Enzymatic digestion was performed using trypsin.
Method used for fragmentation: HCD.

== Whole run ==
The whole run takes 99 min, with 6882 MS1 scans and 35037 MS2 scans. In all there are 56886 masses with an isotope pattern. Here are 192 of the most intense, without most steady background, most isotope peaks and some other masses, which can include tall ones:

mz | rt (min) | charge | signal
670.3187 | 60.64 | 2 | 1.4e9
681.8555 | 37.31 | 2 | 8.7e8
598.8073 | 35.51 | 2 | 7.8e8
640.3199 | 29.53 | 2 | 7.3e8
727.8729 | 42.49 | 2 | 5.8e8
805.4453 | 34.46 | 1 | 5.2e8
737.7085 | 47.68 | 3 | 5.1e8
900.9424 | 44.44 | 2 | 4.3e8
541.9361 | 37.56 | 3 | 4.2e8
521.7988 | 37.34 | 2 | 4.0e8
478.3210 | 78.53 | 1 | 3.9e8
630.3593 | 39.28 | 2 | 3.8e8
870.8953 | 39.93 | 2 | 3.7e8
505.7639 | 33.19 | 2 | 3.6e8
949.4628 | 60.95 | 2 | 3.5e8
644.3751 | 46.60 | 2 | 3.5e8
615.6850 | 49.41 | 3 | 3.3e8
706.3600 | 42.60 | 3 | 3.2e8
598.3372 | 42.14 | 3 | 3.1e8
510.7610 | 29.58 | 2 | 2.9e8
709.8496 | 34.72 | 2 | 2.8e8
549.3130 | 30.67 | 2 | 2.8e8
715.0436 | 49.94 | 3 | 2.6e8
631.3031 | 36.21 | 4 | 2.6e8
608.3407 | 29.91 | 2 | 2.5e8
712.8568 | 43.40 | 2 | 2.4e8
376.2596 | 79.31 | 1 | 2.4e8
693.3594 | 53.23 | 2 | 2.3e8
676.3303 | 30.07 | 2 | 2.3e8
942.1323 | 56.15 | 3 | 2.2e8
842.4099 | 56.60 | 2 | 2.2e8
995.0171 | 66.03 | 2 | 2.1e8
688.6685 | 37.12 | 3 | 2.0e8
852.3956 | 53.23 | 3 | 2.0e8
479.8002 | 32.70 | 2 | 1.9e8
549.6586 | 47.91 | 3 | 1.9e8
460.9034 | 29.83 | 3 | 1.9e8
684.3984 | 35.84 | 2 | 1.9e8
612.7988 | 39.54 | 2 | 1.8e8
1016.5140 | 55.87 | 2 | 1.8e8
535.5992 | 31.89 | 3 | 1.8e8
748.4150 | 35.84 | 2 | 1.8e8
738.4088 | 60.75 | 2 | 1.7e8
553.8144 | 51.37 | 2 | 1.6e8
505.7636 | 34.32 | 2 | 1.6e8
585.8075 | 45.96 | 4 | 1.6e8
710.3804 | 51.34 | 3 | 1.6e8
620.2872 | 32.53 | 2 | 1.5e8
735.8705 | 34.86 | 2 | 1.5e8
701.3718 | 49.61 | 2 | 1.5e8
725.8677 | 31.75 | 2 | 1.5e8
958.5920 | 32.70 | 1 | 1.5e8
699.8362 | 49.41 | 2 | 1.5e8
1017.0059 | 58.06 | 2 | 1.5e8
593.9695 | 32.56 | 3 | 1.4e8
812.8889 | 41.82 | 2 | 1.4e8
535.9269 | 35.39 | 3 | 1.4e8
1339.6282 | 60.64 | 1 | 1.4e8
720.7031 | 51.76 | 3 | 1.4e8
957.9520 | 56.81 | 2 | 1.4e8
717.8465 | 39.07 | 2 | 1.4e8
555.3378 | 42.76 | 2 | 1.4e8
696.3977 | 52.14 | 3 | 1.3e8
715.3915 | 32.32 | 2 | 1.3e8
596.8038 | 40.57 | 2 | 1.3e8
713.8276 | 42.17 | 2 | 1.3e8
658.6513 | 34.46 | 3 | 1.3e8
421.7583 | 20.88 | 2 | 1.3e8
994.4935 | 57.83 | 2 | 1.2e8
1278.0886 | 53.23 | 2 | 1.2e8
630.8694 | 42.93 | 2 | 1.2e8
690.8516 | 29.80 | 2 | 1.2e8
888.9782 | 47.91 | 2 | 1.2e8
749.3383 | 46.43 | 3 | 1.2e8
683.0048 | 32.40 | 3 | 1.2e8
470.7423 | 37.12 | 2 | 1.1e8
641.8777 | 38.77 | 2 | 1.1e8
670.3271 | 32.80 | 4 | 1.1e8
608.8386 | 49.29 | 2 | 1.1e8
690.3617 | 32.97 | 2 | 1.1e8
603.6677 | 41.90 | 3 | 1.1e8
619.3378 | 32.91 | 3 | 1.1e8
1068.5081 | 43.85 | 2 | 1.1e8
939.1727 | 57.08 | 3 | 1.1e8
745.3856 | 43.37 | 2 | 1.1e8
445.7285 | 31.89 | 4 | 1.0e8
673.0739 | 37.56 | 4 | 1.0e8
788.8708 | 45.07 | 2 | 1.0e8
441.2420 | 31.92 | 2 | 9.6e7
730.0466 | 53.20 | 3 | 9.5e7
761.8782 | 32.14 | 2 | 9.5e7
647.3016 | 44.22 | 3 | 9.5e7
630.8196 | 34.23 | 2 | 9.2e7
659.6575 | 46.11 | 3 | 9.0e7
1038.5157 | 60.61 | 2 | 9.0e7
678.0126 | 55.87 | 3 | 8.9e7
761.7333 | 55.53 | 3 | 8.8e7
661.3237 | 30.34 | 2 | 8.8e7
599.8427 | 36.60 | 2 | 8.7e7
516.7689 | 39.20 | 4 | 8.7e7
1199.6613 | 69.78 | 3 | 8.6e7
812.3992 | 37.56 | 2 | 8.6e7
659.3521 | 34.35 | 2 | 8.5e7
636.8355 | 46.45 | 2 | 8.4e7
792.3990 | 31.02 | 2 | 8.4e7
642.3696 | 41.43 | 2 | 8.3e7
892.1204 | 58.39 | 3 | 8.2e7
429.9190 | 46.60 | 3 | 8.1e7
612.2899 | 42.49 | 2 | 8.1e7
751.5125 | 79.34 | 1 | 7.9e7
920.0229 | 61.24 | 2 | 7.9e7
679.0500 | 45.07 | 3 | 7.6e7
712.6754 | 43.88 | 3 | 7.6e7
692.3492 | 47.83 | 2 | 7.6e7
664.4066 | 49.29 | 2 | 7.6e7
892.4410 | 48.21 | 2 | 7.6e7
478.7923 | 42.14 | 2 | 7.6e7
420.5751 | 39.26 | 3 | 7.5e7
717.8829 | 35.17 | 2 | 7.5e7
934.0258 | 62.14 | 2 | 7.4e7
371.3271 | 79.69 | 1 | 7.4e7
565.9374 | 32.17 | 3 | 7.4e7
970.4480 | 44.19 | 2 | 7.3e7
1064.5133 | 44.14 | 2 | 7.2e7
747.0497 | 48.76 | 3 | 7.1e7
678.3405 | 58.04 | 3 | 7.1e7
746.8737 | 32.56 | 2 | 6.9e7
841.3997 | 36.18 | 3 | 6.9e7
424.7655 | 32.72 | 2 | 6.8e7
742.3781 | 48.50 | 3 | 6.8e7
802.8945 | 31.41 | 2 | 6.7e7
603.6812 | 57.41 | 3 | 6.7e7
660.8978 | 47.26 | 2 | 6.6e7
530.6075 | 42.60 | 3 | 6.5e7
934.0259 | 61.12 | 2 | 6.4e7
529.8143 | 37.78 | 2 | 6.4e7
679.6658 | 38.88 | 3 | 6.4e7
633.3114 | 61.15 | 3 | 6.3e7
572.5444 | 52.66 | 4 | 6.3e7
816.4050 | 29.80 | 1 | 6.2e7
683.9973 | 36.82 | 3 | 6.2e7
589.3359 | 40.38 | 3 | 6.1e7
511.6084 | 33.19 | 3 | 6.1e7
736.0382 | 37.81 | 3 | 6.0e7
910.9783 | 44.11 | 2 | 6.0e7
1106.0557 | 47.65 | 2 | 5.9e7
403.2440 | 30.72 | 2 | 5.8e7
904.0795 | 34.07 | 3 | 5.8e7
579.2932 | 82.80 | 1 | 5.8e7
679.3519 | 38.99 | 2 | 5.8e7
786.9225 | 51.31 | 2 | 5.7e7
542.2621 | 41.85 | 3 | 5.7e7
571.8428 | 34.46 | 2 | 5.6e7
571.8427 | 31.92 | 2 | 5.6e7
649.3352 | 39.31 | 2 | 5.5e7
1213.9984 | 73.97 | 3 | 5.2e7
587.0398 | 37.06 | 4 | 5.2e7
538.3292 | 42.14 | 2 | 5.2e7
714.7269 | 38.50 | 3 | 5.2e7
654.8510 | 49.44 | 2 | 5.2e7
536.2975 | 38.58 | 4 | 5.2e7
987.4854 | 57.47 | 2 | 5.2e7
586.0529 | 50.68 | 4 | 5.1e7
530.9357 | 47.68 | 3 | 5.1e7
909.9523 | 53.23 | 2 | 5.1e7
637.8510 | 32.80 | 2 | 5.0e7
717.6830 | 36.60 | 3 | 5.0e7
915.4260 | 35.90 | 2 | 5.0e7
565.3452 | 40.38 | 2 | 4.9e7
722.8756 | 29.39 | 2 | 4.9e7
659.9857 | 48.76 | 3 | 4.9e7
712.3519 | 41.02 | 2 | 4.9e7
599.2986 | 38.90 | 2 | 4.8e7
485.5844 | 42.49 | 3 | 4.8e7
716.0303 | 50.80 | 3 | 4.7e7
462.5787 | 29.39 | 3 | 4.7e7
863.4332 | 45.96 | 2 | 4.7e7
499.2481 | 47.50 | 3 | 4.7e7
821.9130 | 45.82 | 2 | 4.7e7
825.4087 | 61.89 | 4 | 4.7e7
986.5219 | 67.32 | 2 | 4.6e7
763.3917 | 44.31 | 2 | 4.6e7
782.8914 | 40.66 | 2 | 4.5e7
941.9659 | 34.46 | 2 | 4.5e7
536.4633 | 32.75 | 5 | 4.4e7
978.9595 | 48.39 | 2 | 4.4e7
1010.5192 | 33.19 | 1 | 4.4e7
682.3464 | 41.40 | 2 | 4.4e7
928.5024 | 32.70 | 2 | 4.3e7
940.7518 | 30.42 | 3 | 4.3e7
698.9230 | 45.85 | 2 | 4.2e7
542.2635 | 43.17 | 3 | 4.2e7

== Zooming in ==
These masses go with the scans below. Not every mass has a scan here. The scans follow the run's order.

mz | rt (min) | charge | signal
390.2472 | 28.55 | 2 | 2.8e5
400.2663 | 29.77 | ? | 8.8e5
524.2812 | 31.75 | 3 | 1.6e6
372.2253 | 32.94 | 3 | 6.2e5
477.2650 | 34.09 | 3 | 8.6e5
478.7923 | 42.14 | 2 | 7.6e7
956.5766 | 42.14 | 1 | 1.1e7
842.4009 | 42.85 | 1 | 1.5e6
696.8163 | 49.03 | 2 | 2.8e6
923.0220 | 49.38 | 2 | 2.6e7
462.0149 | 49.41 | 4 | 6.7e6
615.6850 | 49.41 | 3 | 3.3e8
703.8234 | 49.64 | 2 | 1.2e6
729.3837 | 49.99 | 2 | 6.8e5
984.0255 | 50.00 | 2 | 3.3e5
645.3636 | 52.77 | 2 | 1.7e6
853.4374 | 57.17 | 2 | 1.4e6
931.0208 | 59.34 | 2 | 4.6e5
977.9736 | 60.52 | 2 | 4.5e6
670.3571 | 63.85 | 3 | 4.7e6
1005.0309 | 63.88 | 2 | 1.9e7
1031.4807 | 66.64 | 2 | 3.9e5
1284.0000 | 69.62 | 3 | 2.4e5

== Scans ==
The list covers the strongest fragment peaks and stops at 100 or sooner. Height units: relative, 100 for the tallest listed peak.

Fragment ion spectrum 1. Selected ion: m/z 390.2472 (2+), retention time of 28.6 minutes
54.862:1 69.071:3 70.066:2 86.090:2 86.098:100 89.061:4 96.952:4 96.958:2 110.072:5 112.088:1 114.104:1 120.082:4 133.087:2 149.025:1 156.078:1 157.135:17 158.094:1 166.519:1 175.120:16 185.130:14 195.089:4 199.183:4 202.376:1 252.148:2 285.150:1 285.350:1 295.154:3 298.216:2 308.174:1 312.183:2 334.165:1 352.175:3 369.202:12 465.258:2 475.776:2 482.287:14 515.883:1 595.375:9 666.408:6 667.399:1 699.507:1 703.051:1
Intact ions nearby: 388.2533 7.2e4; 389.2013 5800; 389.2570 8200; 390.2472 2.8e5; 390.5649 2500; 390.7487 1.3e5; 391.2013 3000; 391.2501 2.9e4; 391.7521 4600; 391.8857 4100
Best hit: IAILGHR
Certainty: 99%
Fragment matches:
| m/z | ion |
|---|---|
| 86.10 | immonium L/I |
| 110.07 | immonium H |
| 112.09 | immonium R-NH3 |
| 157.14 | a2 |
| 158.09 | y1-NH3 |
| 175.12 | y1 |
| 185.13 | b2 |
| 195.09 | int(GH) |
| 295.15 | y2-NH3 |
| 298.22 | b3 |
| 308.17 | int(LGH) |
| 312.18 | y2 |
| 352.18 | y3-NH3 |
| 369.20 | y3 |
| 465.26 | y4-NH3 |
| 482.29 | y4 |
| 595.38 | y5 |
| 666.41 | y6 |

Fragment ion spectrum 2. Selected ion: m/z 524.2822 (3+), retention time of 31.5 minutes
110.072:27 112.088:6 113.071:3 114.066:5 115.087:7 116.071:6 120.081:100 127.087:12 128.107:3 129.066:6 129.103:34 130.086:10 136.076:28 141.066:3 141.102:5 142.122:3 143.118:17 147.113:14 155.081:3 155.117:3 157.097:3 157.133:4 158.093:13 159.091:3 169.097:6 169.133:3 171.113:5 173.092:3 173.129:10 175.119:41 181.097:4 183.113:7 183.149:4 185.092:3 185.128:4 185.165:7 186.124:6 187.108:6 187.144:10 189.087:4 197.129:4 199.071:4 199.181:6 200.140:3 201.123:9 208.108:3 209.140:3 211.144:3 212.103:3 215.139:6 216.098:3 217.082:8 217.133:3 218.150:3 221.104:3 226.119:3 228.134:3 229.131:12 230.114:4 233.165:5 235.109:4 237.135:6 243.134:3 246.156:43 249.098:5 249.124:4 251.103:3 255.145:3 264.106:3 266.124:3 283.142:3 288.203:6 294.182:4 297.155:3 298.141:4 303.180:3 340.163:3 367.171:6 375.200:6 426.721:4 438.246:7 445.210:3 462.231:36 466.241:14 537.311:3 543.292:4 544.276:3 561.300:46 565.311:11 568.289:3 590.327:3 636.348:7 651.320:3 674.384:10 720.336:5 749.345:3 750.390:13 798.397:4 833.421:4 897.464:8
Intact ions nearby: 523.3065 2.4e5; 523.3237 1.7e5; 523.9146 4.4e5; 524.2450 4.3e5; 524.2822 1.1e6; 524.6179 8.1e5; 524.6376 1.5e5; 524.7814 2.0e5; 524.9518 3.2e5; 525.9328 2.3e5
Best hit: VTQHVANFLVSEAR
Certainty: 99%
Fragment matches:
| m/z | ion |
|---|---|
| 110.07 | immonium H |
| 112.09 | immonium R-NH3 |
| 120.08 | immonium F |
| 143.12 | int(VA-CO) |
| 158.09 | y1-NH3 |
| 169.10 | int(VS-H2O) |
| 171.11 | int(VA) |
| 173.13 | a2 |
| 175.12 | y1 |
| 183.11 | b2-H2O |
| 187.11 | int(VS) |
| 189.09 | int(SE-CO) |
| 199.07 | int(SE-H2O) |
| 201.12 | b2 |
| 209.14 | int(HV-CO) |
| 212.10 | int(TQ-H2O) |
| 217.08 | int(SE) |
| 229.13 | y2-NH3 |
| 230.11 | int(TQ) |
| 237.14 | int(HV) |
| 246.16 | y2 |
| 266.12 | int(QH) |
| 367.17 | int(TQH) |
| 375.20 | y3 |
| 438.25 | a4 |
| 462.23 | y4 |
| 466.24 | b4 |
| 543.29 | y5-H2O |
| 544.28 | y5-NH3 |
| 561.30 | y5 |
| 565.31 | b5 |
| 636.35 | b6 |
| 674.38 | y6 |
| 750.39 | b7 |
| 897.46 | b8 |

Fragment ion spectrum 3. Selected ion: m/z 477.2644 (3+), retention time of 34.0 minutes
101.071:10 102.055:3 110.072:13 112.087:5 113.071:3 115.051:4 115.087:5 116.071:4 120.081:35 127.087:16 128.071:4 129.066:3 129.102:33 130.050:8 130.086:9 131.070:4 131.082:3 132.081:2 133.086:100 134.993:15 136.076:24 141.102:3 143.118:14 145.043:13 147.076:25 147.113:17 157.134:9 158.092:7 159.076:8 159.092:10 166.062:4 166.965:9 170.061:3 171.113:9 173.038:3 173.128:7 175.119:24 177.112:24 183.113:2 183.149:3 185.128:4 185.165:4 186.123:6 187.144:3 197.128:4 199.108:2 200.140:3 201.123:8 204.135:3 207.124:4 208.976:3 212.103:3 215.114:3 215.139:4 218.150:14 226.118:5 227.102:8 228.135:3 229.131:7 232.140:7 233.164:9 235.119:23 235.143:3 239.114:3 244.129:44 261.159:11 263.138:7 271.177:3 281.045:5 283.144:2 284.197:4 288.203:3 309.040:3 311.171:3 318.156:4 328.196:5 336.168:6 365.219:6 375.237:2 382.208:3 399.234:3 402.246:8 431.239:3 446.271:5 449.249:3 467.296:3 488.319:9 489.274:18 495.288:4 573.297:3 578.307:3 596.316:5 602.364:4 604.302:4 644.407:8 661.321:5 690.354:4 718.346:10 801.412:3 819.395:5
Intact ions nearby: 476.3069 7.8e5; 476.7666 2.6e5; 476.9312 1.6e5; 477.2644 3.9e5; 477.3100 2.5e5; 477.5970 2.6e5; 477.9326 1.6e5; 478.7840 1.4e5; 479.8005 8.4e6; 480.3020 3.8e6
Best hit: GK(+43.01)VALVTGGDSGIGR
Certainty: 25%
Alternatives: (+43.01)-GKVALVTGGDSGIGR (15%)
The doubt is over which residue is modified.
Fragment matches (best match):
| m/z | ion |
|---|---|
| 112.09 | immonium R-NH3 |
| 158.09 | y1-NH3 |
| 175.12 | y1 |
| 212.10 | b2-NH3 |
| 215.11 | y2-NH3 |
| 229.13 | b2 |
| 232.14 | y2 |
| 311.17 | b3-NH3 |
| 328.20 | b3 |
| 382.21 | b4-NH3 |
| 399.23 | b4 |
| 402.25 | y4 |
| 489.27 | y5 |
| 495.29 | b5-NH3 |
| 604.30 | y6 |
| 661.32 | y7 |
| 718.35 | y8 |
| 819.40 | y9 |

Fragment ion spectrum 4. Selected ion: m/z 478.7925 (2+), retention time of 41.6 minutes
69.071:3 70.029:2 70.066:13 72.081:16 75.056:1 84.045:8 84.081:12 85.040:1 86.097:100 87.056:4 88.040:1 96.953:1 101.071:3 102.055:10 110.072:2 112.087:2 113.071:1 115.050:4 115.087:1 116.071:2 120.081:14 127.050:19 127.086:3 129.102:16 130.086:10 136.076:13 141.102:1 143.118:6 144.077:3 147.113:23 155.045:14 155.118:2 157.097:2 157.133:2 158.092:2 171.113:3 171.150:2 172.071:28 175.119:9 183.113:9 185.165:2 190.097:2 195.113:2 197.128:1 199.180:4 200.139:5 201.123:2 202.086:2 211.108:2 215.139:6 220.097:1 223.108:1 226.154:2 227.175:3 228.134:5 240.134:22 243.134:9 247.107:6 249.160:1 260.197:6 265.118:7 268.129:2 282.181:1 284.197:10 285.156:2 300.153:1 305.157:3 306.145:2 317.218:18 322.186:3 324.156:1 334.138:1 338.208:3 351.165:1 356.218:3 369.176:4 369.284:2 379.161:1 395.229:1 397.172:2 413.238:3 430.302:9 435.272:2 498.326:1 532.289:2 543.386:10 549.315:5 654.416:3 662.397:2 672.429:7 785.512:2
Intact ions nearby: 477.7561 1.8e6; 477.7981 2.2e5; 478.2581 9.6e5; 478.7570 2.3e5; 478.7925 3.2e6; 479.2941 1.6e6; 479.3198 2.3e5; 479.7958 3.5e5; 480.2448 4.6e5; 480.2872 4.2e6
Best hit: GNLELLGLK
Certainty: 99%
Fragment matches:
| m/z | ion |
|---|---|
| 84.05 | immonium E-H2O |
| 84.08 | immonium K-NH3 |
| 86.10 | immonium L/I |
| 87.06 | immonium N |
| 102.06 | immonium E |
| 129.10 | y1-H2O |
| 130.09 | y1-NH3 |
| 143.12 | int(LG-CO) |
| 144.08 | a2 |
| 147.11 | y1 |
| 155.05 | b2-NH3 |
| 171.11 | int(LG) |
| 172.07 | b2 |
| 199.18 | int(LL-CO) |
| 200.14 | int(NL-CO) |
| 215.14 | int(LE-CO) |
| 227.18 | int(LL) |
| 228.13 | int(NL) |
| 243.13 | int(LE) |
| 260.20 | y2 |
| 268.13 | b3-NH3 |
| 284.20 | int(LLG) |
| 285.16 | b3 |
| 317.22 | y3 |
| 338.21 | int(LEL-H2O) |
| 356.22 | int(LEL) |
| 397.17 | b4-NH3 |
| 413.24 | int(ELLG) |
| 430.30 | y4 |
| 543.39 | y5 |
| 654.42 | y6-H2O |
| 672.43 | y6 |
| 785.51 | y7 |

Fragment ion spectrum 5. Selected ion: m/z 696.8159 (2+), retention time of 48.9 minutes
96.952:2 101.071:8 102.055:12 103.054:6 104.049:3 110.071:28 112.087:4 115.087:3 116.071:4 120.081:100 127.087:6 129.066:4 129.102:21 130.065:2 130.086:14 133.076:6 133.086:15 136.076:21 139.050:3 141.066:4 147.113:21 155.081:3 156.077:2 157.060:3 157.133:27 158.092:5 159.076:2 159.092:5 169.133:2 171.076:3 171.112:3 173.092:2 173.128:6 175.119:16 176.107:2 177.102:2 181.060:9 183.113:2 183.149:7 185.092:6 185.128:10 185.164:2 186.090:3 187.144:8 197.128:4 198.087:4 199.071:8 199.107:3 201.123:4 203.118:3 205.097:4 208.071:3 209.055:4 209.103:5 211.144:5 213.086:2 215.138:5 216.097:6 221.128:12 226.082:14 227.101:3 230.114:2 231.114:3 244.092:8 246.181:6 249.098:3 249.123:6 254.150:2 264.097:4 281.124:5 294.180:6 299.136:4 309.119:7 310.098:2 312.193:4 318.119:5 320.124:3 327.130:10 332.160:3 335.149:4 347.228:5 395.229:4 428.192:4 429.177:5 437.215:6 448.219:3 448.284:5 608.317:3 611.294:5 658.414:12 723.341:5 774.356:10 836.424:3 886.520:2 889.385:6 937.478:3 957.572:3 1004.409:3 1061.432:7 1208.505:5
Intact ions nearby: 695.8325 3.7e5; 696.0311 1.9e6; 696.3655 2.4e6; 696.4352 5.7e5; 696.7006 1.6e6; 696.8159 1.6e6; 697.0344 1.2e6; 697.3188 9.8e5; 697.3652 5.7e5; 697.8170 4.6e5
Best hit: ALFGDDYYIC(+57.02)R
Certainty: 99%
Fragment matches:
| m/z | ion |
|---|---|
| 112.09 | immonium R-NH3 |
| 120.08 | immonium F |
| 136.08 | immonium Y |
| 157.13 | a2 |
| 158.09 | y1-NH3 |
| 175.12 | y1 |
| 185.13 | b2 |
| 318.12 | y2-NH3 |
| 320.12 | int(FGD) |
| 335.15 | y2 |
| 611.29 | y4 |
| 774.36 | y5 |
| 889.39 | y6 |
| 1004.41 | y7 |
| 1061.43 | y8 |
| 1208.51 | y9 |

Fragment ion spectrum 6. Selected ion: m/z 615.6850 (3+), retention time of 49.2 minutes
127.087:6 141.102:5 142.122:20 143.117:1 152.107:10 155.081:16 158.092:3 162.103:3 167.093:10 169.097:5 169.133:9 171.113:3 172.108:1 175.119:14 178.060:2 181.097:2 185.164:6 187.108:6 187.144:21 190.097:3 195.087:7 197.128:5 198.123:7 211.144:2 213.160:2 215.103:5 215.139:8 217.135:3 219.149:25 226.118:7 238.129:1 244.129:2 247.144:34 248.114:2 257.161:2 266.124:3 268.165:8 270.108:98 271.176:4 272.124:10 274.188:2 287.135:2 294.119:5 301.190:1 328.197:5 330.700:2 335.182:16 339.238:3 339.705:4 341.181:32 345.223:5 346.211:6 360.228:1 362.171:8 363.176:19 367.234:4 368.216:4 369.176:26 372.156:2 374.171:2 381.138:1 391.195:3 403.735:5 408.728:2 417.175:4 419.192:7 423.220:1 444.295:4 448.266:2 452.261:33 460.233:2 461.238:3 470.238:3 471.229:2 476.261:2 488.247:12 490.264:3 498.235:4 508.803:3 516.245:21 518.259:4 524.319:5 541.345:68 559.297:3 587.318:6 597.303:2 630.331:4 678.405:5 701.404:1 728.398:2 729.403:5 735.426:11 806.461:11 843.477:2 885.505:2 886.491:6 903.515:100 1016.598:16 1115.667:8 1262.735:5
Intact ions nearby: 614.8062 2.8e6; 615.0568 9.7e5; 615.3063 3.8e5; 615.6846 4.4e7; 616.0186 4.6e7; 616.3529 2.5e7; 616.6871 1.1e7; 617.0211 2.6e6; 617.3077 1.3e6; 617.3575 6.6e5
Best hit: LTPGDVFVIPAGHPVAVR
Certainty: 99%
Fragment matches:
| m/z | ion |
|---|---|
| 158.09 | y1-NH3 |
| 175.12 | y1 |
| 187.14 | a2 |
| 197.13 | b2-H2O |
| 215.14 | b2 |
| 226.12 | int(PAG) |
| 257.16 | y2-NH3 |
| 266.12 | int(AGH) |
| 268.17 | int(PVA) |
| 270.11 | int(PGD) |
| 271.18 | y5²⁺ |
| 272.12 | int(GDV) |
| 274.19 | y2 |
| 328.20 | y3-NH3 |
| 339.71 | y6²⁺ |
| 345.22 | y3 |
| 346.21 | int(VFV) |
| 360.23 | int(FVI) |
| 362.17 | int(DVF) |
| 363.18 | int(PAGH) |
| 367.23 | int(PVAV) |
| 368.22 | y7²⁺ |
| 369.18 | int(PGDV) |
| 403.74 | y8²⁺ |
| 419.19 | int(GDVF) |
| 444.30 | y4 |
| 452.26 | y9²⁺ |
| 460.23 | int(PAGHP) |
| 461.24 | int(DVFV) |
| 508.80 | y10²⁺ |
| 516.25 | int(PGDVF) |
| 524.32 | y5-NH3 |
| 541.35 | y5 |
| 559.30 | int(PAGHPV) |
| 678.41 | y6 |
| 735.43 | y7 |
| 806.46 | y8 |
| 886.49 | y9-NH3 |
| 903.52 | y9 |
| 1016.60 | y10 |
| 1115.67 | y11 |
| 1262.74 | y12 |

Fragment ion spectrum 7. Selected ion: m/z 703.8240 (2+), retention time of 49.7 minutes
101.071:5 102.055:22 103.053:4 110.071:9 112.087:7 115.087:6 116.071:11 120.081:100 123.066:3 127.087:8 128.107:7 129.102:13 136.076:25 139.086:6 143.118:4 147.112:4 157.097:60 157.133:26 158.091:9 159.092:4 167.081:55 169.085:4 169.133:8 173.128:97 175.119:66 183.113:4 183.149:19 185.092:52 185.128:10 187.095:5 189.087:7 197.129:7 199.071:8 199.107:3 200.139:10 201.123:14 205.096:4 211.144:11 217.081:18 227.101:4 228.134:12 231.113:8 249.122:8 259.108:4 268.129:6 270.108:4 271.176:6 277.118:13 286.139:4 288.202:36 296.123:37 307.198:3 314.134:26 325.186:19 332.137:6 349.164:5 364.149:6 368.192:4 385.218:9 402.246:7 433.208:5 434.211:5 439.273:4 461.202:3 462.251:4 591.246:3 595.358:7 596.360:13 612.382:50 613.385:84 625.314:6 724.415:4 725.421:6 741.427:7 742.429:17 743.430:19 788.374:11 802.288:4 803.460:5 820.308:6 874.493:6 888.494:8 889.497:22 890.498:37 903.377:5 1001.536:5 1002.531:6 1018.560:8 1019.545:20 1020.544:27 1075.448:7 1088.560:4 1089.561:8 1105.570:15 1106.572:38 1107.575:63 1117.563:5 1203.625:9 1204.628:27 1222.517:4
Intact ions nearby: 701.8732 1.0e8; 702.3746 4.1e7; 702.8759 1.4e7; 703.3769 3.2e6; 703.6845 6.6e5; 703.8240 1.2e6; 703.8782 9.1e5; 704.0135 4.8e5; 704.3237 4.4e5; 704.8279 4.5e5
Compared with scan 5, this peptide measures about 14.02 Da heavier. Recurring here: scan 5's b2 and y1. Shifted by that mass: that scan's y2 to 349.16, y4 to 625.31, y5 to 788.37, y8 to 1075.45, y9 to 1222.52.
Best hit: ALFGDDYYIC(+71.04)R
Certainty: 75%
Fragment matches:
| m/z | ion |
|---|---|
| 112.09 | immonium R-NH3 |
| 120.08 | immonium F |
| 136.08 | immonium Y |
| 157.13 | a2 |
| 158.09 | y1-NH3 |
| 175.12 | y1 |
| 185.13 | b2 |
| 332.14 | y2-NH3 |
| 349.16 | y2 |
| 462.25 | y3 |
| 625.31 | y4 |
| 788.37 | y5 |
| 1075.45 | y8 |
| 1222.52 | y9 |

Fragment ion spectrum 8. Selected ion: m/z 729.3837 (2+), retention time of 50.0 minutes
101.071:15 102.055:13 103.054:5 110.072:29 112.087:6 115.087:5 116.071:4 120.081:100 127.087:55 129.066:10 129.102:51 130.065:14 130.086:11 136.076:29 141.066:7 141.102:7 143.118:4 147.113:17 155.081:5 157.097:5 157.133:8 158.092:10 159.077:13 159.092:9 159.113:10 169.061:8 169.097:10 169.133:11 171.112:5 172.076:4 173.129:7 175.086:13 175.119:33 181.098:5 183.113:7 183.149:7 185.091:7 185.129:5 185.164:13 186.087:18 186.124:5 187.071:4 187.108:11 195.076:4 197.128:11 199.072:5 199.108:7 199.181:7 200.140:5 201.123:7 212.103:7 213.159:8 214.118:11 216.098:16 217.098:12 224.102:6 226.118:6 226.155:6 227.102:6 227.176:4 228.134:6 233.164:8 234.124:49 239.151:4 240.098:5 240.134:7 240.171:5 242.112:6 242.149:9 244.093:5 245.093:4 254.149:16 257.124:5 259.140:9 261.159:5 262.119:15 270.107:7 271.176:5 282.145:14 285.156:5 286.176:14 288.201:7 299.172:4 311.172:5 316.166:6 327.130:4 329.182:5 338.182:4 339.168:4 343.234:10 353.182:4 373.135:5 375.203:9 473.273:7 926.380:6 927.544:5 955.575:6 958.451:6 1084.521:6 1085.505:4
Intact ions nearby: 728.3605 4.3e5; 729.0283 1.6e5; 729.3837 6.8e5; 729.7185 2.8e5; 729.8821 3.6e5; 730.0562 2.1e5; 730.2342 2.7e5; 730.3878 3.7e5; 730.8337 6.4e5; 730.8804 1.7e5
Best hit: no reliable match

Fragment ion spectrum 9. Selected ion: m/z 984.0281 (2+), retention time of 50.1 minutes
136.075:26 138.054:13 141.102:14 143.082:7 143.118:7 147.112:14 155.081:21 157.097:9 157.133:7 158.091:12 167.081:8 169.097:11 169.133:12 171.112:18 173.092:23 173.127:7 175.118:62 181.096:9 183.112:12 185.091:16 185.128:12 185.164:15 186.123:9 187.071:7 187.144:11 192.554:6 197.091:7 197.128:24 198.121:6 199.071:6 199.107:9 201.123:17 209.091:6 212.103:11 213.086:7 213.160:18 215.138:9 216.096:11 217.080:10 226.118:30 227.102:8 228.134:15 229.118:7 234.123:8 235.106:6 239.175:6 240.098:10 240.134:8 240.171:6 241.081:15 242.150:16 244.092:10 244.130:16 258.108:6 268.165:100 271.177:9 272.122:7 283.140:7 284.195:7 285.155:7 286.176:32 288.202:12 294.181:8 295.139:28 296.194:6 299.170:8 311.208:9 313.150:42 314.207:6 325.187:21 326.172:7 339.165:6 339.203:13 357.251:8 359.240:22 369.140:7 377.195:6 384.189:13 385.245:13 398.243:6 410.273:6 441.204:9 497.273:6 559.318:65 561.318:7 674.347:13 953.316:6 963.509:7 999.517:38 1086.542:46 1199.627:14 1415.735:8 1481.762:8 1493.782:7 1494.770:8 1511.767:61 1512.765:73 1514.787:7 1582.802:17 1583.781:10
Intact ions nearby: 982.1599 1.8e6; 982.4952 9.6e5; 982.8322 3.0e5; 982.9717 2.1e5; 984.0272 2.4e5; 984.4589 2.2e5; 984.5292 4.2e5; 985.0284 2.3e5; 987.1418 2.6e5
Best hit: ATIVAPSQISPVEDAEALR
Certainty: 99%
Fragment matches:
| m/z | ion |
|---|---|
| 155.08 | b2-H2O |
| 158.09 | y1-NH3 |
| 173.09 | b2 |
| 175.12 | y1 |
| 268.17 | b3-H2O |
| 271.18 | y2-NH3 |
| 272.12 | int(AEA) |
| 284.20 | int(IVA) |
| 286.18 | b3 |
| 288.20 | y2 |
| 295.14 | int(PSQ-H2O) |
| 296.19 | int(TIV-H2O) |
| 313.15 | int(PSQ) |
| 314.21 | int(TIV) |
| 326.17 | int(PVE) |
| 357.25 | a4 |
| 359.24 | y3 |
| 384.19 | int(APSQ) |
| 385.25 | b4 |
| 559.32 | y5 |
| 674.35 | y6 |
| 999.52 | y9 |
| 1086.54 | y10 |
| 1199.63 | y11 |
| 1511.77 | y14 |
| 1512.77 | y14 M+1 |
| 1582.80 | y15 |

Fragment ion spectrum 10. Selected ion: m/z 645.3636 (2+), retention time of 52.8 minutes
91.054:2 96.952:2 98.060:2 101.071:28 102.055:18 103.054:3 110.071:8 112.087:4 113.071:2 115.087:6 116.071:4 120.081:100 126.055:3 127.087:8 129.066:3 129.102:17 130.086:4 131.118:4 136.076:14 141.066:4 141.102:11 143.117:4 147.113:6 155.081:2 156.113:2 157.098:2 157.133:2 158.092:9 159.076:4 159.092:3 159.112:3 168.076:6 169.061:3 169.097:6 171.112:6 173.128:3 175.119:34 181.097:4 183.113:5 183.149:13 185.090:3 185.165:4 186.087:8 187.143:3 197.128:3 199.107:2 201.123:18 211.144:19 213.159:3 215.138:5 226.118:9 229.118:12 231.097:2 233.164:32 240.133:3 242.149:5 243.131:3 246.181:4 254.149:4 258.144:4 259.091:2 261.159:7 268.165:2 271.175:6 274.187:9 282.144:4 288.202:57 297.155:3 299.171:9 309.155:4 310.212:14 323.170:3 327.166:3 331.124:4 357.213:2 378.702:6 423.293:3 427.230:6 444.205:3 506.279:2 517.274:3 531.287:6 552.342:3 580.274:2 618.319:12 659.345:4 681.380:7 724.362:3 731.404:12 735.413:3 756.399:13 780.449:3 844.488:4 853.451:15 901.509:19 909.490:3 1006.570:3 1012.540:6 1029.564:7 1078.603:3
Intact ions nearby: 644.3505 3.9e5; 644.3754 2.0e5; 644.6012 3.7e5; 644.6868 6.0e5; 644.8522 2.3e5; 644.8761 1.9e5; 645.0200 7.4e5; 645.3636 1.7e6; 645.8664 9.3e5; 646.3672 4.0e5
Best hit: FLQGLLTNDIR
Certainty: 99%
Fragment matches:
| m/z | ion |
|---|---|
| 101.07 | immonium Q |
| 112.09 | immonium R-NH3 |
| 120.08 | immonium F |
| 158.09 | y1-NH3 |
| 175.12 | y1 |
| 233.16 | a2 |
| 261.16 | b2 |
| 271.18 | y2-NH3 |
| 288.20 | y2 |
| 299.17 | int(LQG) |
| 331.12 | int(TND) |
| 444.21 | int(LTND) |
| 506.28 | y9-H2O²⁺ |
| 517.27 | y4 |
| 618.32 | y5 |
| 731.40 | y6 |
| 844.49 | y7 |
| 901.51 | y8 |
| 1012.54 | y9-NH3 |
| 1029.56 | y9 |

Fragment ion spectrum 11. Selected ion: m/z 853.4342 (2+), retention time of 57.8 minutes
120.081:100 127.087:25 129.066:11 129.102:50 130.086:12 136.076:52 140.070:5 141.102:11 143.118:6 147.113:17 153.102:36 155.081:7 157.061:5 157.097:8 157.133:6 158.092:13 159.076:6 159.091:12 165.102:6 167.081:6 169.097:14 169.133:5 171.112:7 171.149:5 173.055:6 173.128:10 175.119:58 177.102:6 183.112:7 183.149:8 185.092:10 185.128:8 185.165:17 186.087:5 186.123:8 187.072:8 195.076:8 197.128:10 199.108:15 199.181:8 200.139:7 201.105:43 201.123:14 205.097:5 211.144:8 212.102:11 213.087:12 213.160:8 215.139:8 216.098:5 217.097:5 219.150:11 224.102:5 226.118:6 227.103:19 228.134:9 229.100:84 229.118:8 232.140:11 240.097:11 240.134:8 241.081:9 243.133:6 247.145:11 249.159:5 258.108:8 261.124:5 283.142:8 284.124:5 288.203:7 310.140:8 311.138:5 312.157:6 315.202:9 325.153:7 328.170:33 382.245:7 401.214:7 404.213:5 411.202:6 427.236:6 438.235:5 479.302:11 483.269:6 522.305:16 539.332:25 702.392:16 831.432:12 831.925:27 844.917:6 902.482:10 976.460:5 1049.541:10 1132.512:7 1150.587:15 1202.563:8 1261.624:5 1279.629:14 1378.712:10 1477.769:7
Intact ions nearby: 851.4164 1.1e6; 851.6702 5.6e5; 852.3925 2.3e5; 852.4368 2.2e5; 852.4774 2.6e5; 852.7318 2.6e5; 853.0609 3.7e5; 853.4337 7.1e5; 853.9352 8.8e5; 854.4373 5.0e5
Best hit: PMVVETFAEYPPLGR
Certainty: 99%
Fragment matches:
| m/z | ion |
|---|---|
| 120.08 | immonium F |
| 136.08 | immonium Y |
| 143.12 | int(LG-CO) |
| 158.09 | y1-NH3 |
| 171.11 | int(LG) |
| 175.12 | y1 |
| 183.15 | int(PL-CO) |
| 201.11 | a2 |
| 201.12 | int(VE-CO) |
| 211.14 | int(PL) |
| 229.10 | b2 |
| 229.12 | int(VE) |
| 232.14 | y2 |
| 261.12 | int(YP) |
| 328.17 | b3 |
| 427.24 | b4 |
| 522.31 | y5-NH3 |
| 539.33 | y5 |
| 702.39 | y6 |
| 831.43 | y7 |
| 844.92 | prec-NH3²⁺ |
| 902.48 | y8 |
| 1049.54 | y9 |
| 1150.59 | y10 |
| 1261.62 | y11-H2O |
| 1279.63 | y11 |
| 1378.71 | y12 |
| 1477.77 | y13 |

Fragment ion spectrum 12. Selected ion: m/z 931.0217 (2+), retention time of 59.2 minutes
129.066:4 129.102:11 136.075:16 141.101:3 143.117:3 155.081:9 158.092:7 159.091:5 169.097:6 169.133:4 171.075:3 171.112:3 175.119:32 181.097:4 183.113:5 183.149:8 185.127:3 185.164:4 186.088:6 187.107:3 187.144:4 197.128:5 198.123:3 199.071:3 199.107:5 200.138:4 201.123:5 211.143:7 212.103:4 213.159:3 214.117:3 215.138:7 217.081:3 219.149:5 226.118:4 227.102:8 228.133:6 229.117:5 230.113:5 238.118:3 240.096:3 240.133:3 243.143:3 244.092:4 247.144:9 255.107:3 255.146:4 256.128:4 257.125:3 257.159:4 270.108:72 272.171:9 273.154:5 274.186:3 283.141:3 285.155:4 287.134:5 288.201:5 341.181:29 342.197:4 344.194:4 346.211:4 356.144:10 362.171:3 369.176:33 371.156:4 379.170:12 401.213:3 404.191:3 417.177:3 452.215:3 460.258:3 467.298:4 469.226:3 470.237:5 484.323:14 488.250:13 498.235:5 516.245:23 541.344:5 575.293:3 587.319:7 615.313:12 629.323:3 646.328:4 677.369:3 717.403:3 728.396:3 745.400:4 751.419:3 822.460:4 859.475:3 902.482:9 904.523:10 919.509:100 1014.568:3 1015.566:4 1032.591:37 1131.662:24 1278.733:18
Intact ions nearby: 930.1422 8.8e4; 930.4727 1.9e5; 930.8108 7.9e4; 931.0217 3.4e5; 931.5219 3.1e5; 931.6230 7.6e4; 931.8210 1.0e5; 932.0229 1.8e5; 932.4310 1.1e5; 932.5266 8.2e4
Relative to scan 6, this peptide measures about 16.00 Da heavier. Recurring here: that scan's b2, y1, y2 and y5. Shifted by that mass, divided by the ion's charge: that scan's y7 to 751.42, y8 to 822.46, y9 to 919.51, y9²⁺ to 460.26, y10 to 1032.59.
Best hit: LTPGDVFVIPAGH(+15.99)PVAVR
Certainty: 75%
Fragment matches:
| m/z | ion |
|---|---|
| 158.09 | y1-NH3 |
| 175.12 | y1 |
| 187.14 | a2 |
| 197.13 | b2-H2O |
| 215.14 | b2 |
| 226.12 | int(PAG) |
| 238.12 | int(TPG-H2O) |
| 256.13 | int(TPG) |
| 257.16 | y2-NH3 |
| 270.11 | int(PGD) |
| 274.19 | y2 |
| 346.21 | int(VFV) |
| 362.17 | int(DVF) |
| 369.18 | int(PGDV) |
| 371.16 | int(TPGD) |
| 379.17 | int(PAGH(+15.99)) |
| 460.26 | y9²⁺ |
| 516.25 | int(PGDVF) |
| 541.34 | y5 |
| 575.29 | int(PAGH(+15.99)PV) |
| 615.31 | int(PGDVFV) |
| 677.37 | y6-NH3 |
| 751.42 | y7 |
| 822.46 | y8 |
| 902.48 | y9-NH3 |
| 919.51 | y9 |
| 1015.57 | y10-NH3 |
| 1032.59 | y10 |
| 1131.66 | y11 |
| 1278.73 | y12 |

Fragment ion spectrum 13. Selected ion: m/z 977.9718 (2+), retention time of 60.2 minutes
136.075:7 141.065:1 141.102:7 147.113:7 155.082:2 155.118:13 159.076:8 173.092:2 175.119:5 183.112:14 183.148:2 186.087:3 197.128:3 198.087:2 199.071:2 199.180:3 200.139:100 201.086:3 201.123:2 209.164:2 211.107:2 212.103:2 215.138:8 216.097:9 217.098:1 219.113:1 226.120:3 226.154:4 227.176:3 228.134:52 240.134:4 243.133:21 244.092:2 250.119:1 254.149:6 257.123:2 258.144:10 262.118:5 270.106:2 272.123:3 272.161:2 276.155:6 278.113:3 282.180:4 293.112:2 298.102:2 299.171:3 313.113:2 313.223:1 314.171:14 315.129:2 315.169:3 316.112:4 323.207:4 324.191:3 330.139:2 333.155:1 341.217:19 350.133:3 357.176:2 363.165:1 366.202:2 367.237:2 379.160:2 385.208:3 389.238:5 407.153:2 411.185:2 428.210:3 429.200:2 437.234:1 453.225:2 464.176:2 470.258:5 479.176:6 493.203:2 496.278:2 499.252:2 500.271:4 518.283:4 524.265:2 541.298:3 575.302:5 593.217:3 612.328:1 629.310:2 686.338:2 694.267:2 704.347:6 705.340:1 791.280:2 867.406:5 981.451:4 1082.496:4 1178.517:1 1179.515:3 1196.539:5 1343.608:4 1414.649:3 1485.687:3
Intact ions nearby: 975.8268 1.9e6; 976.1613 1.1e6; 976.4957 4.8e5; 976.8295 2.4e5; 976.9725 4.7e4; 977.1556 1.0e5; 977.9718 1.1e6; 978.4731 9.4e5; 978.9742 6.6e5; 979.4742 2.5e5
Best hit: NILEAAFNTNYE(+57.02)EIEK
Certainty: 50%
Alternatives: NILEAAFNTNYEE(+57.02)IEK (25%)
The doubt is over which residue is modified.
Fragment matches (best match):
| m/z | ion |
|---|---|
| 136.08 | immonium Y |
| 147.11 | y1 |
| 173.09 | int(EA-CO) |
| 198.09 | int(NT-H2O) |
| 199.18 | int(IL-CO) |
| 200.14 | a2 |
| 201.09 | int(EA) |
| 211.11 | b2-NH3 |
| 215.14 | int(LE-CO) |
| 216.10 | int(NT) |
| 219.11 | int(AF) |
| 227.18 | int(IL) |
| 228.13 | b2 |
| 243.13 | int(LE) |
| 250.12 | int(NY-CO) |
| 258.14 | y2-H2O |
| 262.12 | int(FN) |
| 272.12 | int(EAA) |
| 276.16 | y2 |
| 278.11 | int(NY) |
| 298.10 | int(E(+57.02)E-H2O) |
| 313.22 | a3 |
| 314.17 | int(LEA) |
| 316.11 | int(E(+57.02)E) |
| 323.21 | b3-H2O |
| 324.19 | b3-NH3 |
| 330.14 | int(NTN) |
| 333.16 | int(AFN) |
| 341.22 | b3 |
| 350.13 | int(YE(+57.02)) |
| 363.17 | int(FNT) |
| 379.16 | int(TNY) |
| 385.21 | int(LEAA) |
| 389.24 | y3 |
| 411.19 | int(E(+57.02)EI-H2O) |
| 429.20 | int(E(+57.02)EI) |
| 464.18 | int(NYE(+57.02)) |
| 470.26 | b4 |
| 479.18 | int(YE(+57.02)E) |
| 493.20 | int(NTNY) |
| 500.27 | y4-H2O |
| 518.28 | y4 |
| 524.27 | b5-NH3 |
| 541.30 | b5 |
| 593.22 | int(NYE(+57.02)E) |
| 612.33 | b6 |
| 686.34 | y5-H2O |
| 704.35 | y5 |
| 867.41 | y6 |
| 981.45 | y7 |
| 1082.50 | y8 |
| 1179.52 | y9-NH3 |
| 1196.54 | y9 |
| 1343.61 | y10 |
| 1414.65 | y11 |
| 1485.69 | y12 |

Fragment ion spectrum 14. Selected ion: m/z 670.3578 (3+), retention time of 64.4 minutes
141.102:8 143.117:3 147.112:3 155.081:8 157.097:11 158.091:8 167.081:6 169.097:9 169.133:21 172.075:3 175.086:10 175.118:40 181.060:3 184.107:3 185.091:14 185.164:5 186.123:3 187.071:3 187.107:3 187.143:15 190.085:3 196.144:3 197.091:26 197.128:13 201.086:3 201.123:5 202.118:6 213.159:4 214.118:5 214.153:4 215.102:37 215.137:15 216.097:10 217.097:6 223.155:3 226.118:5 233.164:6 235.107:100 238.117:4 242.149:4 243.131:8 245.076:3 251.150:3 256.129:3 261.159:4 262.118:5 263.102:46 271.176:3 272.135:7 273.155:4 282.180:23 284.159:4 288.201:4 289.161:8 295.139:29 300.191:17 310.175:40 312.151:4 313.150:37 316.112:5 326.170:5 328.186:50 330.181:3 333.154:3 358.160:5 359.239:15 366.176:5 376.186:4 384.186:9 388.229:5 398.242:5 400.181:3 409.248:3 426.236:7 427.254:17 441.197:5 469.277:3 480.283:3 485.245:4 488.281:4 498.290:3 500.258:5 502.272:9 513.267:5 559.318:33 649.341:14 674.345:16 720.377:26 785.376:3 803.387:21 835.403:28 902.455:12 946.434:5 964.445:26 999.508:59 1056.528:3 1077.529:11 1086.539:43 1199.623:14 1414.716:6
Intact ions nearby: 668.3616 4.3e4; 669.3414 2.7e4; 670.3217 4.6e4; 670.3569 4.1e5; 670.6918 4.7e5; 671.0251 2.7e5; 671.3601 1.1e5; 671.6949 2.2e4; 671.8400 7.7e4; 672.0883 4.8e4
Against scan 9, this peptide measures about 42.01 Da heavier. Recurring here: that scan's y1, y2, y3, y5, y6, y9, y10 and y11. Shifted by that mass: scan 9's b2 to 215.10, b3 to 328.19, b4 to 427.25.
Best hit: (+42.01)-ATIVAPSQISPVEDAEALR
Certainty: 99%
Fragment matches:
| m/z | ion |
|---|---|
| 141.10 | int(AP-CO) |
| 157.10 | int(PS-CO) |
| 158.09 | y1-NH3 |
| 167.08 | int(PS-H2O) |
| 169.10 | int(AP) |
| 169.13 | int(PV-CO) |
| 175.12 | y1 |
| 185.09 | int(PS) |
| 185.16 | int(IV-CO) |
| 187.07 | int(DA) |
| 187.11 | a2 |
| 187.14 | int(TI-CO) |
| 197.09 | b2-H2O |
| 197.13 | int(PV) |
| 201.09 | int(AE) |
| 201.12 | int(IS) |
| 213.16 | int(IV) |
| 214.15 | int(QI-CO) |
| 215.10 | b2 |
| 215.14 | int(TI) |
| 216.10 | int(SQ) |
| 238.12 | int(APS-H2O) |
| 242.15 | int(QI) |
| 245.08 | int(ED) |
| 256.13 | int(APS) |
| 271.18 | y2-NH3 |
| 284.16 | int(SPV) |
| 288.20 | y2 |
| 295.14 | int(PSQ-H2O) |
| 300.19 | a3 |
| 310.18 | b3-H2O |
| 313.15 | int(PSQ) |
| 316.11 | int(EDA) |
| 326.17 | int(PVE) |
| 328.19 | b3 |
| 359.24 | y3 |
| 384.19 | int(APSQ) |
| 409.25 | b4-H2O |
| 426.24 | int(PSQI) |
| 427.25 | b4 |
| 441.20 | int(PVED) |
| 480.28 | b5-H2O |
| 488.28 | y4 |
| 498.29 | b5 |
| 500.26 | y9²⁺ |
| 513.27 | int(PSQIS) |
| 559.32 | y5 |
| 674.35 | y6 |
| 785.38 | y7-H2O |
| 803.39 | y7 |
| 902.46 | y8 |
| 999.51 | y9 |
| 1086.54 | y10 |
| 1199.62 | y11 |
| 1414.72 | y13 |

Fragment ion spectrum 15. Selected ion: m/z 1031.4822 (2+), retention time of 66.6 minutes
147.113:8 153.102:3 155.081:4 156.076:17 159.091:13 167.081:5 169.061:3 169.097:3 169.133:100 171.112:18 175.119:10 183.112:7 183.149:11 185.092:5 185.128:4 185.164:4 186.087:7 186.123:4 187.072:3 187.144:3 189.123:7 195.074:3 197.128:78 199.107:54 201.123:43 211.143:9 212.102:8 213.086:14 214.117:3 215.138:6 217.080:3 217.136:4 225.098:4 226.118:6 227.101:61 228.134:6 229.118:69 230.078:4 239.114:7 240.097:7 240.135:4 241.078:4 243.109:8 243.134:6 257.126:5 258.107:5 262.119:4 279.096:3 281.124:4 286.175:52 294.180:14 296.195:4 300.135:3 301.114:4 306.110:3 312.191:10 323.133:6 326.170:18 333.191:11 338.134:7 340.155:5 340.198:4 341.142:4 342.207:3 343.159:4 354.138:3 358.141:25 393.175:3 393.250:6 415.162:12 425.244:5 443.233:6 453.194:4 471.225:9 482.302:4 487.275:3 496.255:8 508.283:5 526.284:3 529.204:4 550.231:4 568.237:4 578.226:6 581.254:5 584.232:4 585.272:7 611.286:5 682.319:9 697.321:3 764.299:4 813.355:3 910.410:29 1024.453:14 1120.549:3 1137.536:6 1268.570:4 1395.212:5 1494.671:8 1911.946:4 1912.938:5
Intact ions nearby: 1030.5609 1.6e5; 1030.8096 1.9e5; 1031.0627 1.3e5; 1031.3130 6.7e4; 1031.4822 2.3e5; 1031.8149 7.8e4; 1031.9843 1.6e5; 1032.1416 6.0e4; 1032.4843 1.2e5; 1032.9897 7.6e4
Best hit: VEIPEPEMINPMADYWK
Certainty: 99%
Fragment matches:
| m/z | ion |
|---|---|
| 147.11 | y1 |
| 159.09 | immonium W |
| 201.12 | a2 |
| 229.12 | b2 |
| 300.14 | int(PMA) |
| 333.19 | y2 |
| 358.14 | int(PEM) |
| 415.16 | int(PMAD) |
| 453.19 | int(PEPE) |
| 471.23 | int(PEMI) |
| 496.26 | y3 |
| 578.23 | int(PMADY) |
| 585.27 | int(PEMIN) |
| 611.29 | y4 |
| 682.32 | y5 |
| 697.32 | int(PEPEMI) |
| 813.36 | y6 |
| 910.41 | y7 |
| 1024.45 | y8 |
| 1137.54 | y9 |
| 1268.57 | y10 |
| 1494.67 | y12 |

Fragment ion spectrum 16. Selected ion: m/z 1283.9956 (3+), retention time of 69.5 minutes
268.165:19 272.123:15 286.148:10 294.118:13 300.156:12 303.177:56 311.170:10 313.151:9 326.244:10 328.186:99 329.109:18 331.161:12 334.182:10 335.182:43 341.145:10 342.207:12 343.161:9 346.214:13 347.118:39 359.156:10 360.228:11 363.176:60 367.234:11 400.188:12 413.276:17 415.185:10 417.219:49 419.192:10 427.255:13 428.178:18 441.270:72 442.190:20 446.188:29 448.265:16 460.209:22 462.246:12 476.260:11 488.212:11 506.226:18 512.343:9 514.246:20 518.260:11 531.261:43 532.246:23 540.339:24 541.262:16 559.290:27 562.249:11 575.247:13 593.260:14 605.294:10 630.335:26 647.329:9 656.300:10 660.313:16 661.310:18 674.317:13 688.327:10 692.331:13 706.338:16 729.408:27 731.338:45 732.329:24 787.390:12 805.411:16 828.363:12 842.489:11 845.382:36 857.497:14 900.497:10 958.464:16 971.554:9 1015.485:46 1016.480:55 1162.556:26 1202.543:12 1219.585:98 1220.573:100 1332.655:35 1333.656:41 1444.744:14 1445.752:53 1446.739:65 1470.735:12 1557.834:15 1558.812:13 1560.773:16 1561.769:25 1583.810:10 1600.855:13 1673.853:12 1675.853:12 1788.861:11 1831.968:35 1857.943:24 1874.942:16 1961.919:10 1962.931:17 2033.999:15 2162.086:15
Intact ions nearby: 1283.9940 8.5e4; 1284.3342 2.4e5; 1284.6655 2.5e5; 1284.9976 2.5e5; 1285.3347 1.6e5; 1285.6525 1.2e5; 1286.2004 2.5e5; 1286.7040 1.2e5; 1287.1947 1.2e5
Best hit: no peptide assigned

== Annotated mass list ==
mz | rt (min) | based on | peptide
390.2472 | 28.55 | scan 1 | IAILGHR
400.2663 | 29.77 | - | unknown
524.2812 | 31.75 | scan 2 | VTQHVANFLVSEAR
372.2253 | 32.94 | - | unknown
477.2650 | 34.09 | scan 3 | GK(+43.01)VALVTGGDSGIGR (only a guess)
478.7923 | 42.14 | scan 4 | GNLELLGLK
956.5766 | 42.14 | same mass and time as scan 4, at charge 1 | GNLELLGLK
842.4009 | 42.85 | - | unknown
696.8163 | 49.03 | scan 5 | ALFGDDYYIC(+57.02)R
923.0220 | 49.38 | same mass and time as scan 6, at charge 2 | LTPGDVFVIPAGHPVAVR
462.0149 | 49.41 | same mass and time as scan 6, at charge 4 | LTPGDVFVIPAGHPVAVR
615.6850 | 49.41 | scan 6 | LTPGDVFVIPAGHPVAVR
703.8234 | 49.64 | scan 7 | ALFGDDYYIC(+71.04)R (uncertain)
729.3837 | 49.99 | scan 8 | unknown
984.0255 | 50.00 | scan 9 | ATIVAPSQISPVEDAEALR
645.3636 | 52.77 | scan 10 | FLQGLLTNDIR
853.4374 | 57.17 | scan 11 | PMVVETFAEYPPLGR
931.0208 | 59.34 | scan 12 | LTPGDVFVIPAGH(+15.99)PVAVR (uncertain)
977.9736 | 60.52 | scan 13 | NILEAAFNTNYE(+57.02)EIEK (only a guess)
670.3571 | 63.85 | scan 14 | (+42.01)-ATIVAPSQISPVEDAEALR
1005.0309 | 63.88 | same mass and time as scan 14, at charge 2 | (+42.01)-ATIVAPSQISPVEDAEALR
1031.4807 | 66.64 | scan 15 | VEIPEPEMINPMADYWK
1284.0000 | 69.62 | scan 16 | unknown